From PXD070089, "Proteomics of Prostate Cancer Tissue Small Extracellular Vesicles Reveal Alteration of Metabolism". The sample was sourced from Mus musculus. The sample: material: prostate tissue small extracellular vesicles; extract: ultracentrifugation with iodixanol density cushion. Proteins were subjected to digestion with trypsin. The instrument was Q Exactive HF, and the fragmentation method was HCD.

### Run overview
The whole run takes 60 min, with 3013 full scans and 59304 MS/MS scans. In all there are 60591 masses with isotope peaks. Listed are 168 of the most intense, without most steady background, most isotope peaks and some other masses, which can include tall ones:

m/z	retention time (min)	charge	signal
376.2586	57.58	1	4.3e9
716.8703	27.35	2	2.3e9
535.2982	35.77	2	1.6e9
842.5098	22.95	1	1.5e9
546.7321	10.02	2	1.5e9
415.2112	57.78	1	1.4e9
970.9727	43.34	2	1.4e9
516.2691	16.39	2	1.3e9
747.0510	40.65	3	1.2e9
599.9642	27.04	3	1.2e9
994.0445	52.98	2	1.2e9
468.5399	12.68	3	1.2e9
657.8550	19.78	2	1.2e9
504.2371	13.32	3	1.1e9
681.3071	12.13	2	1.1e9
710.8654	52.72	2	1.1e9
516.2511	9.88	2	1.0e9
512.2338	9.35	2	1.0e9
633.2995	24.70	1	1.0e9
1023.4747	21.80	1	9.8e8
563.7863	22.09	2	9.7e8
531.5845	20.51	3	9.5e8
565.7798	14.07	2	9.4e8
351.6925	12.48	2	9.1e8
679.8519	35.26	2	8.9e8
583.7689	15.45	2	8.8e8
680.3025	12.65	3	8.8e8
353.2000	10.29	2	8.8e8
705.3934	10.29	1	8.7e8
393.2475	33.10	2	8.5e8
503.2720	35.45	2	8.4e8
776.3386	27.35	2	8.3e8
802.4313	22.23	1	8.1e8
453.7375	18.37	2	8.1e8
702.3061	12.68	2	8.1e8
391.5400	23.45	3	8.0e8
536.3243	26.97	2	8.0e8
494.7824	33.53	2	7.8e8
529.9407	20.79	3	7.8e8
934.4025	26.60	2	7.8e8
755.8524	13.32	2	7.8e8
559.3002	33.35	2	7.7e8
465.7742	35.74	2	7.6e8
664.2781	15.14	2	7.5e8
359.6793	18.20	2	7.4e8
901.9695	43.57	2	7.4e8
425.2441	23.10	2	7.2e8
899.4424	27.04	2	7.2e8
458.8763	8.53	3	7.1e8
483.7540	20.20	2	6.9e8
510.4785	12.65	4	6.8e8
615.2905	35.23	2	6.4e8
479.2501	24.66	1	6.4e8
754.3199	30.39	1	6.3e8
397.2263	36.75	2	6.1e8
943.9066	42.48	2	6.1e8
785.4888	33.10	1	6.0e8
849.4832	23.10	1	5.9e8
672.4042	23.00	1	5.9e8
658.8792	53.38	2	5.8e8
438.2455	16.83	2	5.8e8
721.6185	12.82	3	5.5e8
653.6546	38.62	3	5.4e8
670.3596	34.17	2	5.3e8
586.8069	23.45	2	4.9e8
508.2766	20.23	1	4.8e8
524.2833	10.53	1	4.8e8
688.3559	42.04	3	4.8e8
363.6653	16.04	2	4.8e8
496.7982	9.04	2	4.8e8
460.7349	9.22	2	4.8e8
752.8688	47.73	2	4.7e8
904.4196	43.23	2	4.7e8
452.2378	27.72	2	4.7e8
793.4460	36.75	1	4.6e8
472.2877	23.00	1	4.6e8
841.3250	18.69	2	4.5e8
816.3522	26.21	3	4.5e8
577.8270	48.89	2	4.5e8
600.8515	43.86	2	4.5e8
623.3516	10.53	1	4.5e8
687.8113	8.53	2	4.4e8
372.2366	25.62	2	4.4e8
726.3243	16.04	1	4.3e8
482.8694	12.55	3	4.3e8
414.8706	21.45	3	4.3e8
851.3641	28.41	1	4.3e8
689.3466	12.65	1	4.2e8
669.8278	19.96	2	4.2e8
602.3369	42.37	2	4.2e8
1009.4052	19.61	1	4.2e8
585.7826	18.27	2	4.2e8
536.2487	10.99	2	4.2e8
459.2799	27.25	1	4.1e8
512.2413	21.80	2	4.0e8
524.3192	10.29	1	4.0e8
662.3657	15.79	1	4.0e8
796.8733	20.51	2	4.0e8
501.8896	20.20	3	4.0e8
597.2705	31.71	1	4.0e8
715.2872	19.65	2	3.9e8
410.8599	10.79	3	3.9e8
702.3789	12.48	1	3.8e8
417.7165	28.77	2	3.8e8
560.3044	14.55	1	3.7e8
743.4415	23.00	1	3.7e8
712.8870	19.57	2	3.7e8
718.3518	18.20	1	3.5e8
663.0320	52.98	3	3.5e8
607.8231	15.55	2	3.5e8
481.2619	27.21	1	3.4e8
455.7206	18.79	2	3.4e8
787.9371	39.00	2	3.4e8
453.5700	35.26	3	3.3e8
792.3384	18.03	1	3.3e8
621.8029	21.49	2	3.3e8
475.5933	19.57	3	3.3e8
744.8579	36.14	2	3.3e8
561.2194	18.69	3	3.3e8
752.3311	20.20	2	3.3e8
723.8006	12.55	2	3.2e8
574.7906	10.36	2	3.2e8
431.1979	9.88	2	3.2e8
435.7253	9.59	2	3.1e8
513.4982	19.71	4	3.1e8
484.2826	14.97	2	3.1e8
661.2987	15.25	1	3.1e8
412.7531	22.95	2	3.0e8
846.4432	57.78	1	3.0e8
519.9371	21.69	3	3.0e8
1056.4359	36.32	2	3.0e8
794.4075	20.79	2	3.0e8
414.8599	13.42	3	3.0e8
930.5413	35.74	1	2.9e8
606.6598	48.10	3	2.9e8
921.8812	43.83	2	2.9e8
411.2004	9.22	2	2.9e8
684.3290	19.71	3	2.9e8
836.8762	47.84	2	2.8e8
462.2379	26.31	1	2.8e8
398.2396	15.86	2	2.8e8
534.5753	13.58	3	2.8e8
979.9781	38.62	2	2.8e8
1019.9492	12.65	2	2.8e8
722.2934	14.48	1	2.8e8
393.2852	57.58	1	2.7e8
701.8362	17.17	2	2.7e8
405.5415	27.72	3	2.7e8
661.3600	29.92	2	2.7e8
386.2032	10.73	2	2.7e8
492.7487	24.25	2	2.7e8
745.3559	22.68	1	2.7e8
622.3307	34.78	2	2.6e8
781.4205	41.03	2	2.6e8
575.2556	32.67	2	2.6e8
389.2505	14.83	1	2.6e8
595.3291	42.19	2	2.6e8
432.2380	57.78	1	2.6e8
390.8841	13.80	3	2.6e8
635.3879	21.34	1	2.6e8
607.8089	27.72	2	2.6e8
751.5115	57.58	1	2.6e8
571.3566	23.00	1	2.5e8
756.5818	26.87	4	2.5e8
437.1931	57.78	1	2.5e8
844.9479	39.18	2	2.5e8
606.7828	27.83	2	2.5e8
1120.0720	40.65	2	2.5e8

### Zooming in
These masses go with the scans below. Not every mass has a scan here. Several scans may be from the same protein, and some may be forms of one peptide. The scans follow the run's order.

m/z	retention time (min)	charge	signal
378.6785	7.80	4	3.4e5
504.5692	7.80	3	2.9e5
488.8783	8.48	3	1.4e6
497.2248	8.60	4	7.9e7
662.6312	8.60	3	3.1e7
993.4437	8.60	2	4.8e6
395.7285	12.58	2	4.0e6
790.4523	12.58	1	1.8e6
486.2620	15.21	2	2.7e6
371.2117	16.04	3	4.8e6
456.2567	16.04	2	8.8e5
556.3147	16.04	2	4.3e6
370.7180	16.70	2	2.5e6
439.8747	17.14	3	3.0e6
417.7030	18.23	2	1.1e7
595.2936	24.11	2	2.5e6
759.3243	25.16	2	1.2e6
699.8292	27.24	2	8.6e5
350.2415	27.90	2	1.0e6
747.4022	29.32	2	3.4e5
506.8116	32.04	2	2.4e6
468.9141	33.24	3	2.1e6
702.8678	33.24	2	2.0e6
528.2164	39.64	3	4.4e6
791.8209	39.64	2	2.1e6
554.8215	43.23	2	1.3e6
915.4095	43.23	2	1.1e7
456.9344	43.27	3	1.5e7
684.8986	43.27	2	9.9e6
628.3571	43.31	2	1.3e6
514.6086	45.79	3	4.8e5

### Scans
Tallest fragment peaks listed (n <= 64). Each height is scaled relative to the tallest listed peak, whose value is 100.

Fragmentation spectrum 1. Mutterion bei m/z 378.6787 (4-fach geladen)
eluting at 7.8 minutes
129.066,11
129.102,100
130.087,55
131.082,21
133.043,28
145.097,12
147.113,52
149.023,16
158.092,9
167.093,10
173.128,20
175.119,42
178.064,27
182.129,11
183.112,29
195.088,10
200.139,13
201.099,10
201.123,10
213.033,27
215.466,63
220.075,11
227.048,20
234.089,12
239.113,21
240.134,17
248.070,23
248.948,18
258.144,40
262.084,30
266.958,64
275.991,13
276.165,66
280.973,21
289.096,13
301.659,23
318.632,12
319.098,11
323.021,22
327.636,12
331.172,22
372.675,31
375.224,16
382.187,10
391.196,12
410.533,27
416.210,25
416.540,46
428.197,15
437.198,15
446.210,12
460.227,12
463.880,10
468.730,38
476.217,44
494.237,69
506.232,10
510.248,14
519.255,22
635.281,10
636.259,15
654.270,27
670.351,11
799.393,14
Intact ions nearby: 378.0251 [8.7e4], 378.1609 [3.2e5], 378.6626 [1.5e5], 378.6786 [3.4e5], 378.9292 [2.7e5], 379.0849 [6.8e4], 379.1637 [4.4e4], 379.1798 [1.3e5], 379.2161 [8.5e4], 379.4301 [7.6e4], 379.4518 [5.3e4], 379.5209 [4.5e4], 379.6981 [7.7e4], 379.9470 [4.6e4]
Candidate peptides:
- SC(+57.02)QVTHEGHTVEK (confidence 0.99)
From: Anti-human Langerin 2G3 lambda chain (G0YP42)
Assignments: 129.102 y1-18; 130.087 y1-17; 147.113 y1; 258.144 y2-18; 468.730 y8^2; 133.043 imm C(cam); 248.070 b2; 519.255 y9^2; 375.224 y3; 799.393 y7; 510.248 y9-18^2; 391.196 y7-18^2; 220.075 a2; 670.351 y6

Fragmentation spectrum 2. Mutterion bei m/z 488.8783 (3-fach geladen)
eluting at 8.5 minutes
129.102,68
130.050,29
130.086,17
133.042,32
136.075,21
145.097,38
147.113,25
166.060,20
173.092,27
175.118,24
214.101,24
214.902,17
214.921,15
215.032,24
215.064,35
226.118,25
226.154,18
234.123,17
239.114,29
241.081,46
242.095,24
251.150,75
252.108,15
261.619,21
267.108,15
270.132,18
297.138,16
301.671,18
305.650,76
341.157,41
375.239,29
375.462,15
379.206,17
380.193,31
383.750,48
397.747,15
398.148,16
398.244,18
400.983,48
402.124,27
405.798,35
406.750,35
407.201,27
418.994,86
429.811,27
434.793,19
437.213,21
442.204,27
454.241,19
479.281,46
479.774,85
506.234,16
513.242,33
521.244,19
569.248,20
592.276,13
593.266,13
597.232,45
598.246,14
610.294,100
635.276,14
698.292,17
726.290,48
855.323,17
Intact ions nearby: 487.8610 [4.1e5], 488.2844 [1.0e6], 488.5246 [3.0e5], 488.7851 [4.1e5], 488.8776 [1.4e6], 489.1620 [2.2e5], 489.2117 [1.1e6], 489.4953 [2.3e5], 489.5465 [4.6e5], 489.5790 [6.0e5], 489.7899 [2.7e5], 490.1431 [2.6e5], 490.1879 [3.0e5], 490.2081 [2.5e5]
Candidate peptides:
- IHEGC(+57.02)EEPATHNA (confidence 0.99)
From: Clathrin heavy chain 1 (Cltc, Q68FD5)
Assignments: 610.294 y6; 305.650 y6^2; 251.150 b2; 726.290 b6; 341.157 y3; 513.242 y5; 133.042 imm C(cam); 380.193 b3; 442.204 y4; 407.201 internal PATH; 437.213 b4; 521.244 internal PATHN; 855.323 b7; 698.292 a6; 297.138 y6-17^2; 593.266 y6-17

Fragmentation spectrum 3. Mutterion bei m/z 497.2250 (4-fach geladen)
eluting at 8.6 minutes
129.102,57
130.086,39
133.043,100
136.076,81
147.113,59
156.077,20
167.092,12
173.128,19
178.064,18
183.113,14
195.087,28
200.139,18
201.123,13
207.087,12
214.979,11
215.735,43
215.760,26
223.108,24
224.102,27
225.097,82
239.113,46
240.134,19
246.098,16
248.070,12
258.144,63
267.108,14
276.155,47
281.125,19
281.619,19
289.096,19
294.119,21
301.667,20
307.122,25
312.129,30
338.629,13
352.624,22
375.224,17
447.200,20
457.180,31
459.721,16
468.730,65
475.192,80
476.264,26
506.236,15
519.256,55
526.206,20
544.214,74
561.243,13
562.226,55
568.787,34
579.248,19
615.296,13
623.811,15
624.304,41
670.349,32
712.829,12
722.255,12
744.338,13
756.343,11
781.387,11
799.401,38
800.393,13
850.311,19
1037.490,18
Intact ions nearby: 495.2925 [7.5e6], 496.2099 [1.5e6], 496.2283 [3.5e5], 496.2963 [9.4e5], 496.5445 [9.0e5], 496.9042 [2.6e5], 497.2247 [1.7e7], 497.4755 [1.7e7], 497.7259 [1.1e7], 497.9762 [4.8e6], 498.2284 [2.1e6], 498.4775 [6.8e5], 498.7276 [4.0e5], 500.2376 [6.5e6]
Against scan 1, the neutral mass is about 474.19 Da heavier. Shared peaks include scan 1's y1, y3, y6, y7, y8^2 and y9^2. Moved by the same mass: that scan's b2 to 722.255 (b6 here).
Candidate peptides:
- HSSYSC(+57.02)QVTHEGHTVEK (confidence 0.99)
From: Anti-human Langerin 2G3 lambda chain (G0YP42)
Assignments: 133.043 imm C(cam); 225.097 b2; 136.076 imm Y; 475.192 b4; 544.214 b5-18; 468.730 y8^2; 258.144 y2-18; 147.113 y1; 129.102 y1-18; 519.256 y9^2; 562.226 b5; 276.155 y2; 239.113 internal TH; 624.304 y11-17^2; 130.086 y1-17; 799.401 y7; 568.787 y10^2; 670.349 y6; 457.180 b4-18; 312.129 b3; 195.087 internal GH; 476.264 y4; 352.624 b6-18^2; 294.119 b3-18; 447.200 a4; 289.096 internal C(+57.02)Q; 850.311 b7; 281.619 b5^2; 173.128 internal VT-28; 1037.490 y9; 375.224 y3; 459.721 y8-18^2; 623.811 y11-18^2; 267.108 internal HE; 183.113 internal VT-18; 201.123 internal VT; 722.255 b6; 248.070 internal SC(+57.02); 207.087 b2-18; 167.092 internal GH-28; 712.829 y12^2; 781.387 y7-18; 756.343 y13^2

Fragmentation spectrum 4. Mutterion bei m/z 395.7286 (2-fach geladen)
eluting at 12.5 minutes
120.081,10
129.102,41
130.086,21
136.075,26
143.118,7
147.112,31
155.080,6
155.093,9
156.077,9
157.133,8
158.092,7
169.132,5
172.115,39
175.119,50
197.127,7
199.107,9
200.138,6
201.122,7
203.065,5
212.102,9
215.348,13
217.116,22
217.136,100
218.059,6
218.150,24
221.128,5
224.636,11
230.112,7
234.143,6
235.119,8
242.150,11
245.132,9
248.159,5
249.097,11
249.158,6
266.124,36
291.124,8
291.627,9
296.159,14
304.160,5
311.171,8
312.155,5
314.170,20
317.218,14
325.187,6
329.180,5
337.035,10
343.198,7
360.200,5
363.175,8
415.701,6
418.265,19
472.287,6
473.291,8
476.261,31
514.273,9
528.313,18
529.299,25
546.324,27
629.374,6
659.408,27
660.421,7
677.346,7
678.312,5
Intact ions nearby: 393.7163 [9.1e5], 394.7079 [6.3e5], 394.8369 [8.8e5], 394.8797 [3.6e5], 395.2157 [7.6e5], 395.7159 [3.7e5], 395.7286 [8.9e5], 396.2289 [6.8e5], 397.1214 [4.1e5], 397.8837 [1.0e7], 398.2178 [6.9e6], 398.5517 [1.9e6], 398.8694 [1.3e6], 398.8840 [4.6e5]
Candidate peptides:
- MLQTVAK (confidence 0.99)
From: Myosin light polypeptide 6 (Myl6, Q60605)
Assignments: 217.136 a2; 129.102 y1-18; 147.112 y1; 659.408 y6; 546.324 y5; 529.299 y5-17; 218.150 y2; 130.086 y1-17; 418.265 y4; 528.313 y5-18; 317.218 y3; 245.132 b2; 311.171 internal QTV-18; 201.122 y2-17; 343.198 internal LQT; 325.187 internal LQT-18; 200.138 y2-18; 329.180 internal QTV

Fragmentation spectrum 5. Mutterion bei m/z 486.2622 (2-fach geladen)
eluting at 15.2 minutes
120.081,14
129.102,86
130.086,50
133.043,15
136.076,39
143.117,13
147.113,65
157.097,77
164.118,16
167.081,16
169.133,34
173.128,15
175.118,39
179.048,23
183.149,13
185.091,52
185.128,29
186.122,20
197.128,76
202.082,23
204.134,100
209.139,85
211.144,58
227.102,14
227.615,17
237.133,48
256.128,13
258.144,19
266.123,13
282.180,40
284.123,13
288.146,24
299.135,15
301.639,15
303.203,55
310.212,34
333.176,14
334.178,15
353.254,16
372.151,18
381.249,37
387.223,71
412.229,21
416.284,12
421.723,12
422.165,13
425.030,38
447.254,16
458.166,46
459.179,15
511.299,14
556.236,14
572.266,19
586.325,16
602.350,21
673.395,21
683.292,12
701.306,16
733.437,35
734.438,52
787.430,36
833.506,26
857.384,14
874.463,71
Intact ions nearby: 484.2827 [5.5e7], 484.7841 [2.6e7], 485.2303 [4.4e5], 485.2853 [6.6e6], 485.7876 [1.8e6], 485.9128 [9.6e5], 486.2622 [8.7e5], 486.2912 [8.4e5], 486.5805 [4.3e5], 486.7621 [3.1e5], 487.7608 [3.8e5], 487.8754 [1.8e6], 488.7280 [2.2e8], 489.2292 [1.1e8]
Candidate peptides:
- PSNADALVGK (confidence 0.99)
From: Complement C3 (C3, P01027)
Assignments: 204.134 y2; 129.102 y1-18; 157.097 a2; 874.463 y9; 147.113 y1; 303.203 y3; 185.091 b2; 130.086 y1-17; 787.430 y8; 602.350 y6; 186.122 y2-18; 372.151 internal NADA; 167.081 b2-18; 299.135 b3; 556.236 b6; 416.284 y4

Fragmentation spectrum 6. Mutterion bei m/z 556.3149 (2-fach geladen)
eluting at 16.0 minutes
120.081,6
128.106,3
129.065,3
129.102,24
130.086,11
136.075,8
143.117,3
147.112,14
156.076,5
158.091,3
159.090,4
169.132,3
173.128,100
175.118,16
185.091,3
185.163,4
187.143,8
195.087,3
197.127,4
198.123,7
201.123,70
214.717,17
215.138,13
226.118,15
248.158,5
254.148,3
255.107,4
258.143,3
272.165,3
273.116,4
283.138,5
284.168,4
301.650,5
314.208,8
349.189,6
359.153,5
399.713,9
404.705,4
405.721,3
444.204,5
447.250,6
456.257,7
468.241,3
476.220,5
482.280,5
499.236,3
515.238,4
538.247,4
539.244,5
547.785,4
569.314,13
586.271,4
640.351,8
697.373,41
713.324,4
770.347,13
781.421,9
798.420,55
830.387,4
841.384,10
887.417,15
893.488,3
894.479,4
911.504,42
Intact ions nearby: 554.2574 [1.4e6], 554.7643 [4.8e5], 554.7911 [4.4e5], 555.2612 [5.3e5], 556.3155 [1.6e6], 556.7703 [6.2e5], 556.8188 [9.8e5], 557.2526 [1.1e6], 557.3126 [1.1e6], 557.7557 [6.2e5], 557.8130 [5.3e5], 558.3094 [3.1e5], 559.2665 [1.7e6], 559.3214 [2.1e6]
Candidate peptides:
- TVLTGASGHLR (confidence 0.99)
From: Complement C3 (C3, P01027)
Assignments: 173.128 a2; 201.123 b2; 798.420 y8; 911.504 y9; 697.373 y7; 175.118 y1; 215.138 internal LT; 569.314 y5; 399.713 y8^2; 640.351 y6; 187.143 internal LT-28; 314.208 b3; 456.257 y9^2; 447.250 y9-18^2; 349.189 y7^2; 482.280 y4; 197.127 internal LT-18; 894.479 y9-17; 273.116 internal GASG; 893.488 y9-18; 195.087 internal GH; 158.091 y1-17; 129.065 internal GA

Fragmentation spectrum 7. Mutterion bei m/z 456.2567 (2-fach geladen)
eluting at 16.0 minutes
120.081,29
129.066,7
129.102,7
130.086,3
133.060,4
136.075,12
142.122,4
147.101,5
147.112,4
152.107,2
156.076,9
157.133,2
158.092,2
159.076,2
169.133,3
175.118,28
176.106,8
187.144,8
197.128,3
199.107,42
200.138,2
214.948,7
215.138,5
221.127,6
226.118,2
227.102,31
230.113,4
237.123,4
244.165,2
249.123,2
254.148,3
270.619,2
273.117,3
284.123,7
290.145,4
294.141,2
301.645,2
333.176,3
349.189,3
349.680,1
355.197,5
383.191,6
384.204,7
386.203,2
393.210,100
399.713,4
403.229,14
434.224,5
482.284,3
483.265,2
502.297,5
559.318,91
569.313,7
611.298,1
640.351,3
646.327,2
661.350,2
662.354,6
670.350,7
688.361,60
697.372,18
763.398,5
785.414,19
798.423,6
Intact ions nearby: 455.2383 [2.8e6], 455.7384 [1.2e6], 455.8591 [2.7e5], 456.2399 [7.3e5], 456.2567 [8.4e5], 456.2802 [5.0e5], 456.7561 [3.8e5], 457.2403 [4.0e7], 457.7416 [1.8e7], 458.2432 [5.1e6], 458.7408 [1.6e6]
Relative to scan 6, this peptide measures about 200.12 Da lighter. The two peak together, so the shorter may have broken off the longer in the ion source. The peaks in common include that scan's y1, y4, y5, y6, y7, y7^2, y8 and y8^2.
Candidate peptides:
- LTGASGHLR (confidence 0.90)
From: Complement C3 (C3, P01027)
Assignments: 175.118 y1; 697.372 y7; 187.144 a2; 569.313 y5; 798.423 y8; 215.138 b2; 399.713 y8^2; 197.128 b2-18; 349.189 y7^2; 254.148 b3-18; 482.284 y4; 640.351 y6; 158.092 y1-17; 244.165 a3

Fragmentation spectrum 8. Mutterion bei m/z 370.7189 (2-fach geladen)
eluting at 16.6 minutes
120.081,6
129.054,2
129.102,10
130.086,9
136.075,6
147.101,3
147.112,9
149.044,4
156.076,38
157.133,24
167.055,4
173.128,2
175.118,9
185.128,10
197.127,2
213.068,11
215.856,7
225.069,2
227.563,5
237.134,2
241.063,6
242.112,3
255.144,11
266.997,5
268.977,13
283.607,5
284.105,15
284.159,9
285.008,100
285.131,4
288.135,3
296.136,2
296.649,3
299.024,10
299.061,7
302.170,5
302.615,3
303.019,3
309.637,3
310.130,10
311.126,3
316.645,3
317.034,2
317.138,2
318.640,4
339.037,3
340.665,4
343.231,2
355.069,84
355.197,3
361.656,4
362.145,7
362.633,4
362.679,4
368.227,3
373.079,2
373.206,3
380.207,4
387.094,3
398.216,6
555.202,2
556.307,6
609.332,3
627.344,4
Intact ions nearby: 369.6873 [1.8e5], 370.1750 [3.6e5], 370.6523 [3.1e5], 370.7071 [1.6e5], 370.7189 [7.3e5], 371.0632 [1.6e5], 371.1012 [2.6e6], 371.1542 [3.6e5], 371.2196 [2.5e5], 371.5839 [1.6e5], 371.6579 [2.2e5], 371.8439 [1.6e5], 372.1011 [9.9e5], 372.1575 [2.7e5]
Candidate peptides:
- LASTLVH (confidence 0.95)
From: Clathrin heavy chain 1 (Cltc, Q68FD5) (or a close relative)
Assignments: 156.076 y1; 157.133 a2; 255.144 y2; 185.128 b2; 556.307 y5; 627.344 y6; 355.197 b4-18; 368.227 y3; 373.206 b4; 609.332 y6-18; 237.134 y2-18

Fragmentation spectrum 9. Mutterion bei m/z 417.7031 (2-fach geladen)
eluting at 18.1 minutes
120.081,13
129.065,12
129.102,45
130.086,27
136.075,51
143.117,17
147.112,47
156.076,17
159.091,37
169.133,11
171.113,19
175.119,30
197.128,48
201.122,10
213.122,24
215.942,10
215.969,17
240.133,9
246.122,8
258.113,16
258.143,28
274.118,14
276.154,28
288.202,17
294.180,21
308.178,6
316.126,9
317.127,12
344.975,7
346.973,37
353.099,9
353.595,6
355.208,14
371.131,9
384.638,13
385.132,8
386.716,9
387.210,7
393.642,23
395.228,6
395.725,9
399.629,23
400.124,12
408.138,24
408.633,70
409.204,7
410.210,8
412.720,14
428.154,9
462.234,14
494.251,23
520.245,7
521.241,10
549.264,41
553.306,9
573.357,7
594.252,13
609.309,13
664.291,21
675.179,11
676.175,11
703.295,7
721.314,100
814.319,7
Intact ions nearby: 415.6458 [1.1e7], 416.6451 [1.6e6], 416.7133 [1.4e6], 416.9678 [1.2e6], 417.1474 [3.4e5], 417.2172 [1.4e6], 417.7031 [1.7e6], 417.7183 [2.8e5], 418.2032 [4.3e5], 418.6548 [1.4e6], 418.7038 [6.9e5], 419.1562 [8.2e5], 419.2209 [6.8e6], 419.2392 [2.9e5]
Candidate peptides:
- QEGMELK (confidence 0.65)
From: Hyaluronan mediated motility receptor (Hmmr, Q00547), if the peptide is right
Assignments: 147.112 y1; 129.102 y1-18; 130.086 y1-17; 258.113 b2; 428.154 b4-18

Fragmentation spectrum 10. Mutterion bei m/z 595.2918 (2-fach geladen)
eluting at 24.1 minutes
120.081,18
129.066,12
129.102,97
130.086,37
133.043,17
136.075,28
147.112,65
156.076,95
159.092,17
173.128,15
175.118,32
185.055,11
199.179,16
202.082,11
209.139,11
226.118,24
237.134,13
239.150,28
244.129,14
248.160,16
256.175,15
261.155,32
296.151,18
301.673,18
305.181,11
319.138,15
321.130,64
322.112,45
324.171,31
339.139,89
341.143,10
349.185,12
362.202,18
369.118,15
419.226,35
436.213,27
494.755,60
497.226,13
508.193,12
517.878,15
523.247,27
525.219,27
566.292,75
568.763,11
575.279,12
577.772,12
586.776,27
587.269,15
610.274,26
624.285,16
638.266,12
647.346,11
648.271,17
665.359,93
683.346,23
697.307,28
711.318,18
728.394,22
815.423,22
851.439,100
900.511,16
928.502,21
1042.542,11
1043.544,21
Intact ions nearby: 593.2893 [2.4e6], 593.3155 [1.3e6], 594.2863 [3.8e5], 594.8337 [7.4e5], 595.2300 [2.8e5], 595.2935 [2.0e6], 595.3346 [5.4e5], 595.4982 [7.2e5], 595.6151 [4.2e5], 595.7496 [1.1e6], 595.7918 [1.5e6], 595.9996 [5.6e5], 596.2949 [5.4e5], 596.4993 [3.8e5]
Candidate peptides:
- SNHWVFGGGTK (confidence 0.99)
From: Anti-human Langerin 2G3 lambda chain (G0YP42)
Assignments: 851.439 y8; 129.102 y1-18; 665.359 y7; 339.139 b3; 566.292 y6; 147.112 y1; 321.130 b3-18; 494.755 y9^2; 322.112 b3-17; 130.086 y1-17; 419.226 y5; 525.219 b4; 586.776 prec-17^2; 120.081 imm F; 362.202 y4; 159.092 imm W; 248.160 y2; 624.285 b5; 319.138 internal FGGG; 497.226 a4; 508.193 b4-17; 305.181 y3; 647.346 y7-18; 202.082 b2; 185.055 b2-17

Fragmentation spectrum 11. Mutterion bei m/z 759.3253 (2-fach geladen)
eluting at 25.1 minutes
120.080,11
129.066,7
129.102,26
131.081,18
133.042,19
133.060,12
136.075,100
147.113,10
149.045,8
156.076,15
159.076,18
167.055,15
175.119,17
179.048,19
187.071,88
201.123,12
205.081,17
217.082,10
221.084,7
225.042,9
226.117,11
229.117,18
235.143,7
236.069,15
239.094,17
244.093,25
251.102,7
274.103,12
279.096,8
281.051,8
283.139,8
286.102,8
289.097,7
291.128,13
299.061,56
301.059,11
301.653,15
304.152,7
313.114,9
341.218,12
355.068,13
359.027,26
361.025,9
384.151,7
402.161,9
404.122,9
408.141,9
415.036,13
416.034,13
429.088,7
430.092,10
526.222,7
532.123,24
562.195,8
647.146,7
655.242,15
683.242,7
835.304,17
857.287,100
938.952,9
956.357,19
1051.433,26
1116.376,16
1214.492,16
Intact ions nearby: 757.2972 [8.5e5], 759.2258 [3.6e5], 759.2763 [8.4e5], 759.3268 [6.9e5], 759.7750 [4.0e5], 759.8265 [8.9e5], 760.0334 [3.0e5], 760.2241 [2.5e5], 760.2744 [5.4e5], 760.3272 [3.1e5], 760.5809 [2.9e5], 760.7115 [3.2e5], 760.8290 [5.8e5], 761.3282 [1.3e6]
Candidate peptides:
- NKDQGTYEDYVEG (confidence 0.60)
From: Myosin light polypeptide 6 (Myl6, Q60605), if the peptide is right
Assignments: 136.075 imm Y; 187.071 y2-18; 1051.433 b9; 205.081 y2; 1214.492 b10; 226.117 b2-17; 402.161 internal DQGT; 408.141 internal YED; 304.152 y3; 526.222 b9^2

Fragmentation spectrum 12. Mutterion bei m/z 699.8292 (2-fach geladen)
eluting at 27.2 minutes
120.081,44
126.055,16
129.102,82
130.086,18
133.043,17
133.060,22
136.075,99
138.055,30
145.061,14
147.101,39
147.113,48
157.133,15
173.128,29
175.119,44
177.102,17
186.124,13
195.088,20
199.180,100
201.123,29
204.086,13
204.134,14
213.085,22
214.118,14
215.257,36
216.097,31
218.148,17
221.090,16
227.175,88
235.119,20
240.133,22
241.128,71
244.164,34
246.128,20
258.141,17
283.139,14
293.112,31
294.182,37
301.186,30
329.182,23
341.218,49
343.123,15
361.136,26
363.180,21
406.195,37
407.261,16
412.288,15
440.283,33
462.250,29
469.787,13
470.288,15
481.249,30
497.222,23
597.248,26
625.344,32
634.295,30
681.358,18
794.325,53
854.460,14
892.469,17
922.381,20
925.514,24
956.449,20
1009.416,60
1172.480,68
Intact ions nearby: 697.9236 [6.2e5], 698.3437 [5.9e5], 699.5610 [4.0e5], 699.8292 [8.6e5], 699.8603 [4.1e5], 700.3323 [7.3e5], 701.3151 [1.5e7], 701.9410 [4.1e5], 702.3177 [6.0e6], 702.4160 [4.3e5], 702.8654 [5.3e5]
Candidate peptides:
- ILYSQC(+57.02)GDVM(+57.02)R (confidence 0.85)
From: Myosin light polypeptide 6 (Myl6, Q60605)
Assignments: 199.180 a2; 136.075 imm Y; 227.175 b2; 1172.480 y9; 1009.416 y8; 794.325 y6; 175.119 y1; 634.295 y5; 462.250 y3; 363.180 y2; 922.381 y7; 133.043 imm C(cam)

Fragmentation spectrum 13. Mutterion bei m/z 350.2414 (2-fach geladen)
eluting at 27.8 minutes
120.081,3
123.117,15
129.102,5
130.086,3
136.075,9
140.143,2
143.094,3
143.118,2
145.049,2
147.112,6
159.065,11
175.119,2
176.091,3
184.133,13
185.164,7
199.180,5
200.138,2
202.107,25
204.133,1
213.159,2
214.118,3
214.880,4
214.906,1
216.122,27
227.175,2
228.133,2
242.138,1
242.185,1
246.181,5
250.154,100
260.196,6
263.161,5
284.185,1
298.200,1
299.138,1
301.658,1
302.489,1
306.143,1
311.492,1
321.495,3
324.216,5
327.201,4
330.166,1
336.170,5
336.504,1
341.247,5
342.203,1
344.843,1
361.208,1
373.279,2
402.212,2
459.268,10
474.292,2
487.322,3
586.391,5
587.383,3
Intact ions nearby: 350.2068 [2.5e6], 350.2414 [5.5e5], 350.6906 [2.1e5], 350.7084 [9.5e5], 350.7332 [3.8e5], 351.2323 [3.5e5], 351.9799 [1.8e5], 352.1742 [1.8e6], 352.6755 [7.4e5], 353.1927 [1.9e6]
Candidate peptides:
- GGLVLLK (confidence 0.45)
- LVGGLIK (confidence 0.15)
Assignments for the leading candidate: 147.112 y1; 260.196 y2; 129.102 y1-18; 327.201 b4; 130.086 y1-17; 228.133 b3; 200.138 a3; 373.279 y3; 242.185 y2-18

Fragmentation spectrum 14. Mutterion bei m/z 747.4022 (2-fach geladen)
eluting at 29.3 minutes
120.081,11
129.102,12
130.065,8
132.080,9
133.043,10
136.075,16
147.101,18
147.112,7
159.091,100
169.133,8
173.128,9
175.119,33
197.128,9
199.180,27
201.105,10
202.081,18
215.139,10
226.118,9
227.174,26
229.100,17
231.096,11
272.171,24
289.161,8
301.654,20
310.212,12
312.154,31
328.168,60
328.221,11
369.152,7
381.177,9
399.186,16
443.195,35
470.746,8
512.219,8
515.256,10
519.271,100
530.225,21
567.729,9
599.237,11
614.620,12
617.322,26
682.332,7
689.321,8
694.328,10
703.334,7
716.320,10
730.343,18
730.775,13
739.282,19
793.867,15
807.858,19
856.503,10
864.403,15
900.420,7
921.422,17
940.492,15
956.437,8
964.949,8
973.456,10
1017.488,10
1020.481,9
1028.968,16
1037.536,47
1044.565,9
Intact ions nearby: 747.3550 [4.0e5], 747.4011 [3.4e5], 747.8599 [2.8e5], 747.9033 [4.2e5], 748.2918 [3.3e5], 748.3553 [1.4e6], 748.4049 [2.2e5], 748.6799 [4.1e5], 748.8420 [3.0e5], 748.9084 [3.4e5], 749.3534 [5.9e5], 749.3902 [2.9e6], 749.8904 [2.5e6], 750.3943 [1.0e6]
Candidate peptides:
- LLTEPPLNTPENR (confidence 0.99)
From: Actin-related protein 3 (Actr3, Q99JY9)
Assignments: 519.271 y9^2; 1037.536 y9; 175.119 y1; 199.180 a2; 227.174 b2; 730.343 y6; 940.492 y8; 310.212 b3-18; 328.221 b3; 515.256 y4; 289.161 y2; 470.746 y8^2

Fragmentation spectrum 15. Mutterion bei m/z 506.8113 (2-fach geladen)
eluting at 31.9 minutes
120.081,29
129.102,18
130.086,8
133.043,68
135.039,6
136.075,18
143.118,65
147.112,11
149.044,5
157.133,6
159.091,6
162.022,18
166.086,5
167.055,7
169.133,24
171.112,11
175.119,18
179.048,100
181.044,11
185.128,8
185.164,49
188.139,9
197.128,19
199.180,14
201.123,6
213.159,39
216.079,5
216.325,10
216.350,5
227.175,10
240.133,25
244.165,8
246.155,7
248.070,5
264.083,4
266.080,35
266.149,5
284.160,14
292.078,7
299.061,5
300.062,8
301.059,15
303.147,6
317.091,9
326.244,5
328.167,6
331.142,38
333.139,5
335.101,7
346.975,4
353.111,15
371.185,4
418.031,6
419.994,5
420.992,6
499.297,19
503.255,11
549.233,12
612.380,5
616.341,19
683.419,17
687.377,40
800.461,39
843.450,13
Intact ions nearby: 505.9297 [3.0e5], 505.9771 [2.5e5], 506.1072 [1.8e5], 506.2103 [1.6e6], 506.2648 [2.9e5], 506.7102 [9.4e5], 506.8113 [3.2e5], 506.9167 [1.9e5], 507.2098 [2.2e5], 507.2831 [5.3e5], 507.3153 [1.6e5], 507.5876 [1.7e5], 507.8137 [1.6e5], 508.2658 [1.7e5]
Candidate peptides:
- VLIALQEAR (confidence 0.99)
From: Complement C3 (C3, P01027)
Assignments: 185.164 a2; 687.377 y6; 800.461 y7; 213.159 b2; 616.341 y5; 175.119 y1; 503.255 y4; 246.155 y2; 326.244 b3

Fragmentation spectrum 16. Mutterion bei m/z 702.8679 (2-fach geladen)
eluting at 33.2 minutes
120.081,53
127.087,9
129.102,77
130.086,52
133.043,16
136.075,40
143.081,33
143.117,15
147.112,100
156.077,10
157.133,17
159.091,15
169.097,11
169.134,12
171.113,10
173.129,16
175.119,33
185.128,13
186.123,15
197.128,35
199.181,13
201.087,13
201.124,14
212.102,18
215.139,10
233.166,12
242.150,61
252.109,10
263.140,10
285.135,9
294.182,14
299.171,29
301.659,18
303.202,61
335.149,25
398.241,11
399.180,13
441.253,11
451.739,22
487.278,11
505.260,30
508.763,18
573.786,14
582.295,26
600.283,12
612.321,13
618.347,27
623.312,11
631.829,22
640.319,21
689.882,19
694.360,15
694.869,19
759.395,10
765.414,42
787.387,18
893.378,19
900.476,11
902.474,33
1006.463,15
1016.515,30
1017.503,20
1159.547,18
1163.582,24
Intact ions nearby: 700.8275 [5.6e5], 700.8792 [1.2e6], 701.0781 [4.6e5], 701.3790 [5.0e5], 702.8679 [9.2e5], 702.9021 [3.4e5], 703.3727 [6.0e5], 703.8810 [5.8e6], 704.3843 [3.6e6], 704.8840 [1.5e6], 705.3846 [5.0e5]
Candidate peptides:
- AAVFNHFISDGVK (confidence 0.99)
From: Complement C3 (C3, P01027)
Assignments: 147.112 y1; 129.102 y1-18; 303.202 y3; 242.150 b3; 120.081 imm F; 130.086 y1-17; 765.414 y7; 902.474 y8; 143.081 b2; 1016.515 y9; 505.260 y5; 618.347 y6; 582.295 y10^2; 1163.582 y10; 631.829 y11^2; 451.739 y8^2; 640.319 b6; 508.763 y9^2; 787.387 b7; 1159.547 b11; 173.129 internal IS-28; 143.117 internal AV-28; 573.786 y10-17^2; 201.124 internal IS; 612.321 a6; 399.180 internal FNH; 623.312 y11-17^2; 900.476 b8; 252.109 internal NH; 759.395 a7; 171.113 internal AV; 285.135 internal HF

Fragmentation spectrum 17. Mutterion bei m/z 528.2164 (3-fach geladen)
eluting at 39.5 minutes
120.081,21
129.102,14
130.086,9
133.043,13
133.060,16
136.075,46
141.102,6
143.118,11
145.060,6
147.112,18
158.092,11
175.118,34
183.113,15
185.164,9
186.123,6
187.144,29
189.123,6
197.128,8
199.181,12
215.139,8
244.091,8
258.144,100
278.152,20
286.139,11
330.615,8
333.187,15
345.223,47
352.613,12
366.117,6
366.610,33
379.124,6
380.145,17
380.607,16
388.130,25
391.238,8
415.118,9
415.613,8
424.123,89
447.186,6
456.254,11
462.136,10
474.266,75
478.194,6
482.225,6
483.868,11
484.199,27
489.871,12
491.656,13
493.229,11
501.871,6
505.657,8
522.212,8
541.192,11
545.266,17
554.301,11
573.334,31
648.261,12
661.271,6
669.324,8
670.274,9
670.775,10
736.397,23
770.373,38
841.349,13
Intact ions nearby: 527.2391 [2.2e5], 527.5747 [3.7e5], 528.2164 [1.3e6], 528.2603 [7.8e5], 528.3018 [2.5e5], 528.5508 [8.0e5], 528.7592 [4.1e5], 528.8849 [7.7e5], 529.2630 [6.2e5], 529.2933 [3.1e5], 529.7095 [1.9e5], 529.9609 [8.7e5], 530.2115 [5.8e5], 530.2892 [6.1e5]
Candidate peptides:
- DQGTYEDYVEGLR plus a calcium ion in place of two protons (+37.947 Da), site not determined (confidence 0.90)
From: Myosin light polypeptide 6 (Myl6, Q60605)
Assignments: 474.266 y4; 345.223 y3; 136.075 imm Y; 175.118 y1; 573.334 y5; 736.397 y6; 489.871 y12^3; 456.254 y4-18; 286.139 internal VEG; 158.092 y1-17; 670.775 y11^2 iso1; 670.274 y11^2; 522.212 prec-18^3; 244.091 b2; 661.271 y11-18^2; 447.186 y11^3

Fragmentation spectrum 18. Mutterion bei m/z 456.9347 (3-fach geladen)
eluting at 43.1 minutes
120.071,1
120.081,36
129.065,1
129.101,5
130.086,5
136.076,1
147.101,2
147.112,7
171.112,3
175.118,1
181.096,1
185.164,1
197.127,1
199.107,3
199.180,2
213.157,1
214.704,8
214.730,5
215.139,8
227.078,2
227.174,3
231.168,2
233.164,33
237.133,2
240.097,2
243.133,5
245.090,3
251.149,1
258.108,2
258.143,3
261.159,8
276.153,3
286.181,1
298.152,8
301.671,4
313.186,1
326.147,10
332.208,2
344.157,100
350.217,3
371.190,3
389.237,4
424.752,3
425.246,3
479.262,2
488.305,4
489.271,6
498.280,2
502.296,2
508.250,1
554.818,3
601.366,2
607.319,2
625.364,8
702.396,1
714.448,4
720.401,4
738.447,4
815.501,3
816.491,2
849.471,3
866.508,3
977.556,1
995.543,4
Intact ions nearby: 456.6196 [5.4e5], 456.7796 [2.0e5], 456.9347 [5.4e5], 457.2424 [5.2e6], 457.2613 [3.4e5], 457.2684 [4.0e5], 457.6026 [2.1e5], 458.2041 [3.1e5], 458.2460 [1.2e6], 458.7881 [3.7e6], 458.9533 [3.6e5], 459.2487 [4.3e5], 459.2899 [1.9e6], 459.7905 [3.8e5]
Candidate peptides:
- LFLEQIHVLEK (confidence 0.99)
From: Major urinary protein 2 (Mup2, P11589)
Assignments: 120.081 imm F; 233.164 a2; 625.364 y5; 261.159 b2; 147.112 y1; 489.271 y8-18^2; 129.101 y1-18; 130.086 y1-17; 995.543 y8; 389.237 y3; 488.305 y4; 738.447 y6; 371.190 internal LEQ; 554.818 y9^2; 424.752 y7-18^2; 425.246 y7-17^2; 350.217 internal IHV; 258.143 y2-18; 849.471 y7-17; 866.508 y7; 276.153 y2; 479.262 internal HVLE; 498.280 y8^2; 508.250 internal EQIH; 313.186 y5^2

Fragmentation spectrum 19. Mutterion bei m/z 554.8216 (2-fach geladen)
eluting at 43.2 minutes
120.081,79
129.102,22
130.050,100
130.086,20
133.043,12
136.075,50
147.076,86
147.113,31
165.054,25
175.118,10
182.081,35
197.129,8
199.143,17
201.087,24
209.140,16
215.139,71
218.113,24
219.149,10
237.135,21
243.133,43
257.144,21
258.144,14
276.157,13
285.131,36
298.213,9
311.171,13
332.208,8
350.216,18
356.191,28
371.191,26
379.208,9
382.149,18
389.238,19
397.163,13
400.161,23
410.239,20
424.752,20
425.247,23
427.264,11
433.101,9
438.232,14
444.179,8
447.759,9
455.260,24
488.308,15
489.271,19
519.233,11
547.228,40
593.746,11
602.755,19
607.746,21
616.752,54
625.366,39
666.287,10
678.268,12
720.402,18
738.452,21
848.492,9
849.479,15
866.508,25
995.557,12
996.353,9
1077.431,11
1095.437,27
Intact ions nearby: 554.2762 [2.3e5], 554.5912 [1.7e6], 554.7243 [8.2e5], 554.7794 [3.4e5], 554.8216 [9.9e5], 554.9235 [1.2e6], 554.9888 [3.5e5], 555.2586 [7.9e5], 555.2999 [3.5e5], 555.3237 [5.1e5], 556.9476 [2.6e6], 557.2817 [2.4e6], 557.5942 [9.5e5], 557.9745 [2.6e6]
Relative to scan 18, this peptide measures about 260.15 Da lighter. Recurring here: that scan's y1, y2, y3, y4, y5, y6, y7 and y8.
Candidate peptides:
- LEQIHVLEK (confidence 0.99)
From: Major urinary protein 2 (Mup2, P11589)
Assignments: 215.139 a2; 243.133 b2; 625.366 y5; 147.113 y1; 371.191 b3; 866.508 y7; 425.247 y7-17^2; 129.102 y1-18; 738.452 y6; 130.086 y1-17; 424.752 y7-18^2; 389.238 y3; 489.271 y8-18^2; 350.216 internal IHV; 720.402 b6; 488.308 y4; 849.479 y7-17; 258.144 y2-18; 311.171 b5^2; 276.157 y2; 995.557 y8; 379.208 internal QIH; 848.492 y7-18

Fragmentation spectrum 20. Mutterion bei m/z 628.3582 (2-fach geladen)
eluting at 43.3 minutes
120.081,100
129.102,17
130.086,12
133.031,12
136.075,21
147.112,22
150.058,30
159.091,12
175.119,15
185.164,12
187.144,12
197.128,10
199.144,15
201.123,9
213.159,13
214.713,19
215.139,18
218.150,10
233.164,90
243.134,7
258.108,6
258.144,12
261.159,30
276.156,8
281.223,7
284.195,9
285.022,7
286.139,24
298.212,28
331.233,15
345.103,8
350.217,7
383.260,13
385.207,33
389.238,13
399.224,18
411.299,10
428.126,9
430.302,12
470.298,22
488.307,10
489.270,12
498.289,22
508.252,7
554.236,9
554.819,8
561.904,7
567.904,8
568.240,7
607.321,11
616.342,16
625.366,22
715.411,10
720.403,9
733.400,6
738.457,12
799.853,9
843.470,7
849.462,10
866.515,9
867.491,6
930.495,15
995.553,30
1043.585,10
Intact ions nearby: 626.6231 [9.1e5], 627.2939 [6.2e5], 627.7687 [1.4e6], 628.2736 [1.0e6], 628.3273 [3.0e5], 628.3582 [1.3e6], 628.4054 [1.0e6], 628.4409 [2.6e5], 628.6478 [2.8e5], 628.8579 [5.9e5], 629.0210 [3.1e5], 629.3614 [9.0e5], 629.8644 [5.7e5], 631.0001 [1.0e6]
Relative to scan 18, the neutral mass is about 113.08 Da lighter. Recurring here: that scan's y2, y3, y4, y5, y6, y7, y8 and y9^2.
Candidate peptides:
- FLEQIHVLEK (confidence 0.99)
From: Major urinary protein 2 (Mup2, P11589)
Assignments: 120.081 imm F; 233.164 a2; 995.553 y8; 261.159 b2; 625.366 y5; 147.112 y1; 470.298 y4-18; 215.139 internal LE-28; 129.102 y1-18; 389.238 y3; 213.159 internal VL; 185.164 internal VL-28; 258.144 y2-18; 130.086 y1-17; 489.270 y8-18^2; 738.457 y6; 488.307 y4; 849.462 b7-18; 866.515 y7; 554.819 y9^2; 276.156 y2; 508.252 internal EQIH; 243.134 internal LE; 350.217 internal IHV; 258.108 internal EQ

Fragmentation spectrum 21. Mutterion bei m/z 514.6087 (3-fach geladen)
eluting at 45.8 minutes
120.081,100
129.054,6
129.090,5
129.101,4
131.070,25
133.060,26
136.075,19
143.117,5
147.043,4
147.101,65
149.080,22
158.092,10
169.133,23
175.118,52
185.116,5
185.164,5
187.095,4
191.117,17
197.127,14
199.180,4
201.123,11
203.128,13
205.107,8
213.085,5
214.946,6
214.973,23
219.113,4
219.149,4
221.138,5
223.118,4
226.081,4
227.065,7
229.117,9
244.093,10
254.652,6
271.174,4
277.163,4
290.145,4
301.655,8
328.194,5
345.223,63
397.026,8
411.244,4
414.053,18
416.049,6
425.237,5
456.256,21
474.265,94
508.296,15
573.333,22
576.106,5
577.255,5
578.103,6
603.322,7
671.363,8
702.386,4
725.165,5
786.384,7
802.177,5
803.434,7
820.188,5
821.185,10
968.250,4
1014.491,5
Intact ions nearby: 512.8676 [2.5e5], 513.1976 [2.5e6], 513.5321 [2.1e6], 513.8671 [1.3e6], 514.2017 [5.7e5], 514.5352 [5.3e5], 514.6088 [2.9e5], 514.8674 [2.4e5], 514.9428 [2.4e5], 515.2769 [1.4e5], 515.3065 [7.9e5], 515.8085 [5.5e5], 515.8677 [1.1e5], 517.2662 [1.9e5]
Candidate peptides:
- AFPVLDIDYPHVR (confidence 0.99)
From: Sodium/hydrogen exchanger 1 (Slc9a1, Q61165)
Assignments: 120.081 imm F; 175.118 y1; 136.075 imm Y; 191.117 a2; 508.296 y4; 158.092 y1-17; 671.363 y5; 786.384 y6; 254.652 y4^2; 1014.491 y8; 425.237 internal PVLD; 411.244 y3; 219.113 b2

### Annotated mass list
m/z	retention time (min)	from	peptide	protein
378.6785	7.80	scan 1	SC(+57.02)QVTHEGHTVEK	Anti-human Langerin 2G3 lambda chain (G0YP42)
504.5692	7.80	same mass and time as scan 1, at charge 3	SC(+57.02)QVTHEGHTVEK	Anti-human Langerin 2G3 lambda chain (G0YP42)
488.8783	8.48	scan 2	IHEGC(+57.02)EEPATHNA	Cltc
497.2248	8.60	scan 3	HSSYSC(+57.02)QVTHEGHTVEK	Anti-human Langerin 2G3 lambda chain (G0YP42)
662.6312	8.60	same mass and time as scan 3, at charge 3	HSSYSC(+57.02)QVTHEGHTVEK	Anti-human Langerin 2G3 lambda chain (G0YP42)
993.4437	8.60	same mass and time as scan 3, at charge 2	HSSYSC(+57.02)QVTHEGHTVEK	Anti-human Langerin 2G3 lambda chain (G0YP42)
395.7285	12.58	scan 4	MLQTVAK	Myl6
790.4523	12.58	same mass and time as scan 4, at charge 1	MLQTVAK	Myl6
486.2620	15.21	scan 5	PSNADALVGK	C3
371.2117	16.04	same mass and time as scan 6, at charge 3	TVLTGASGHLR	C3
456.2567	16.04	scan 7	LTGASGHLR	C3
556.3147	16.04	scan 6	TVLTGASGHLR	C3
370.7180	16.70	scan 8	LASTLVH	Cltc (or a close relative)
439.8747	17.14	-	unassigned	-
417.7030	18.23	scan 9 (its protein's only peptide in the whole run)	QEGMELK (uncertain)	Hmmr, if the peptide is right (rests on one peptide)
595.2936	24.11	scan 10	SNHWVFGGGTK	Anti-human Langerin 2G3 lambda chain (G0YP42)
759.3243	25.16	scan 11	NKDQGTYEDYVEG (uncertain)	Myl6, if the peptide is right
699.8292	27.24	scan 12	ILYSQC(+57.02)GDVM(+57.02)R	Myl6
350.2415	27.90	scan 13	GGLVLLK (only a guess)	-
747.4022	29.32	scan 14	LLTEPPLNTPENR	Actr3
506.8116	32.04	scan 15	VLIALQEAR	C3
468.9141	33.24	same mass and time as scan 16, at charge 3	AAVFNHFISDGVK	C3
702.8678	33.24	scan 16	AAVFNHFISDGVK	C3
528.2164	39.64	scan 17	DQGTYEDYVEGLR + a calcium ion in place of two protons (+37.947 Da) (site open)	Myl6
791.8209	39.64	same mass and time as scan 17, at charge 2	DQGTYEDYVEGLR plus a calcium ion in place of two protons (+37.947 Da), site not determined	Myl6
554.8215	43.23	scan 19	LEQIHVLEK	Mup2
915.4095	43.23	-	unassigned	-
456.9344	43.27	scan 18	LFLEQIHVLEK	Mup2
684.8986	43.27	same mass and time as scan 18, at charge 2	LFLEQIHVLEK	Mup2
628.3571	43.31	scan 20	FLEQIHVLEK	Mup2
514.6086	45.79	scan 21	AFPVLDIDYPHVR	Slc9a1

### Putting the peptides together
- Scans 1, 3 and 10: 3 peptides of Anti-human Langerin 2G3 lambda chain (G0YP42). These scans cover residues 114-124 and 210-226 of its 234 residues.
- Scans 2 and 8: 2 peptides of Clathrin heavy chain 1 (Cltc, Q68FD5). These scans cover residues 866-878 and 1227-1233 of its 1675 residues. 1 of the peptides could also come from a close relative.
- Scans 4, 12 and 17: 3 peptides of Myosin light polypeptide 6 (Myl6, Q60605). These scans cover residues 27-37, 73-79 and 82-94 of its 151 residues. Scan 11 may belong here too.
- Scans 5, 6, 7, 15 and 16: 5 peptides of Complement C3 (C3, P01027). These scans cover residues 75-85, 314-323, 914-926 and 1147-1155 of its 1663 residues.
- Scans 18, 19 and 20: 3 peptides of Major urinary protein 2 (Mup2, P11589). These scans cover residues 58-68 of its 180 residues.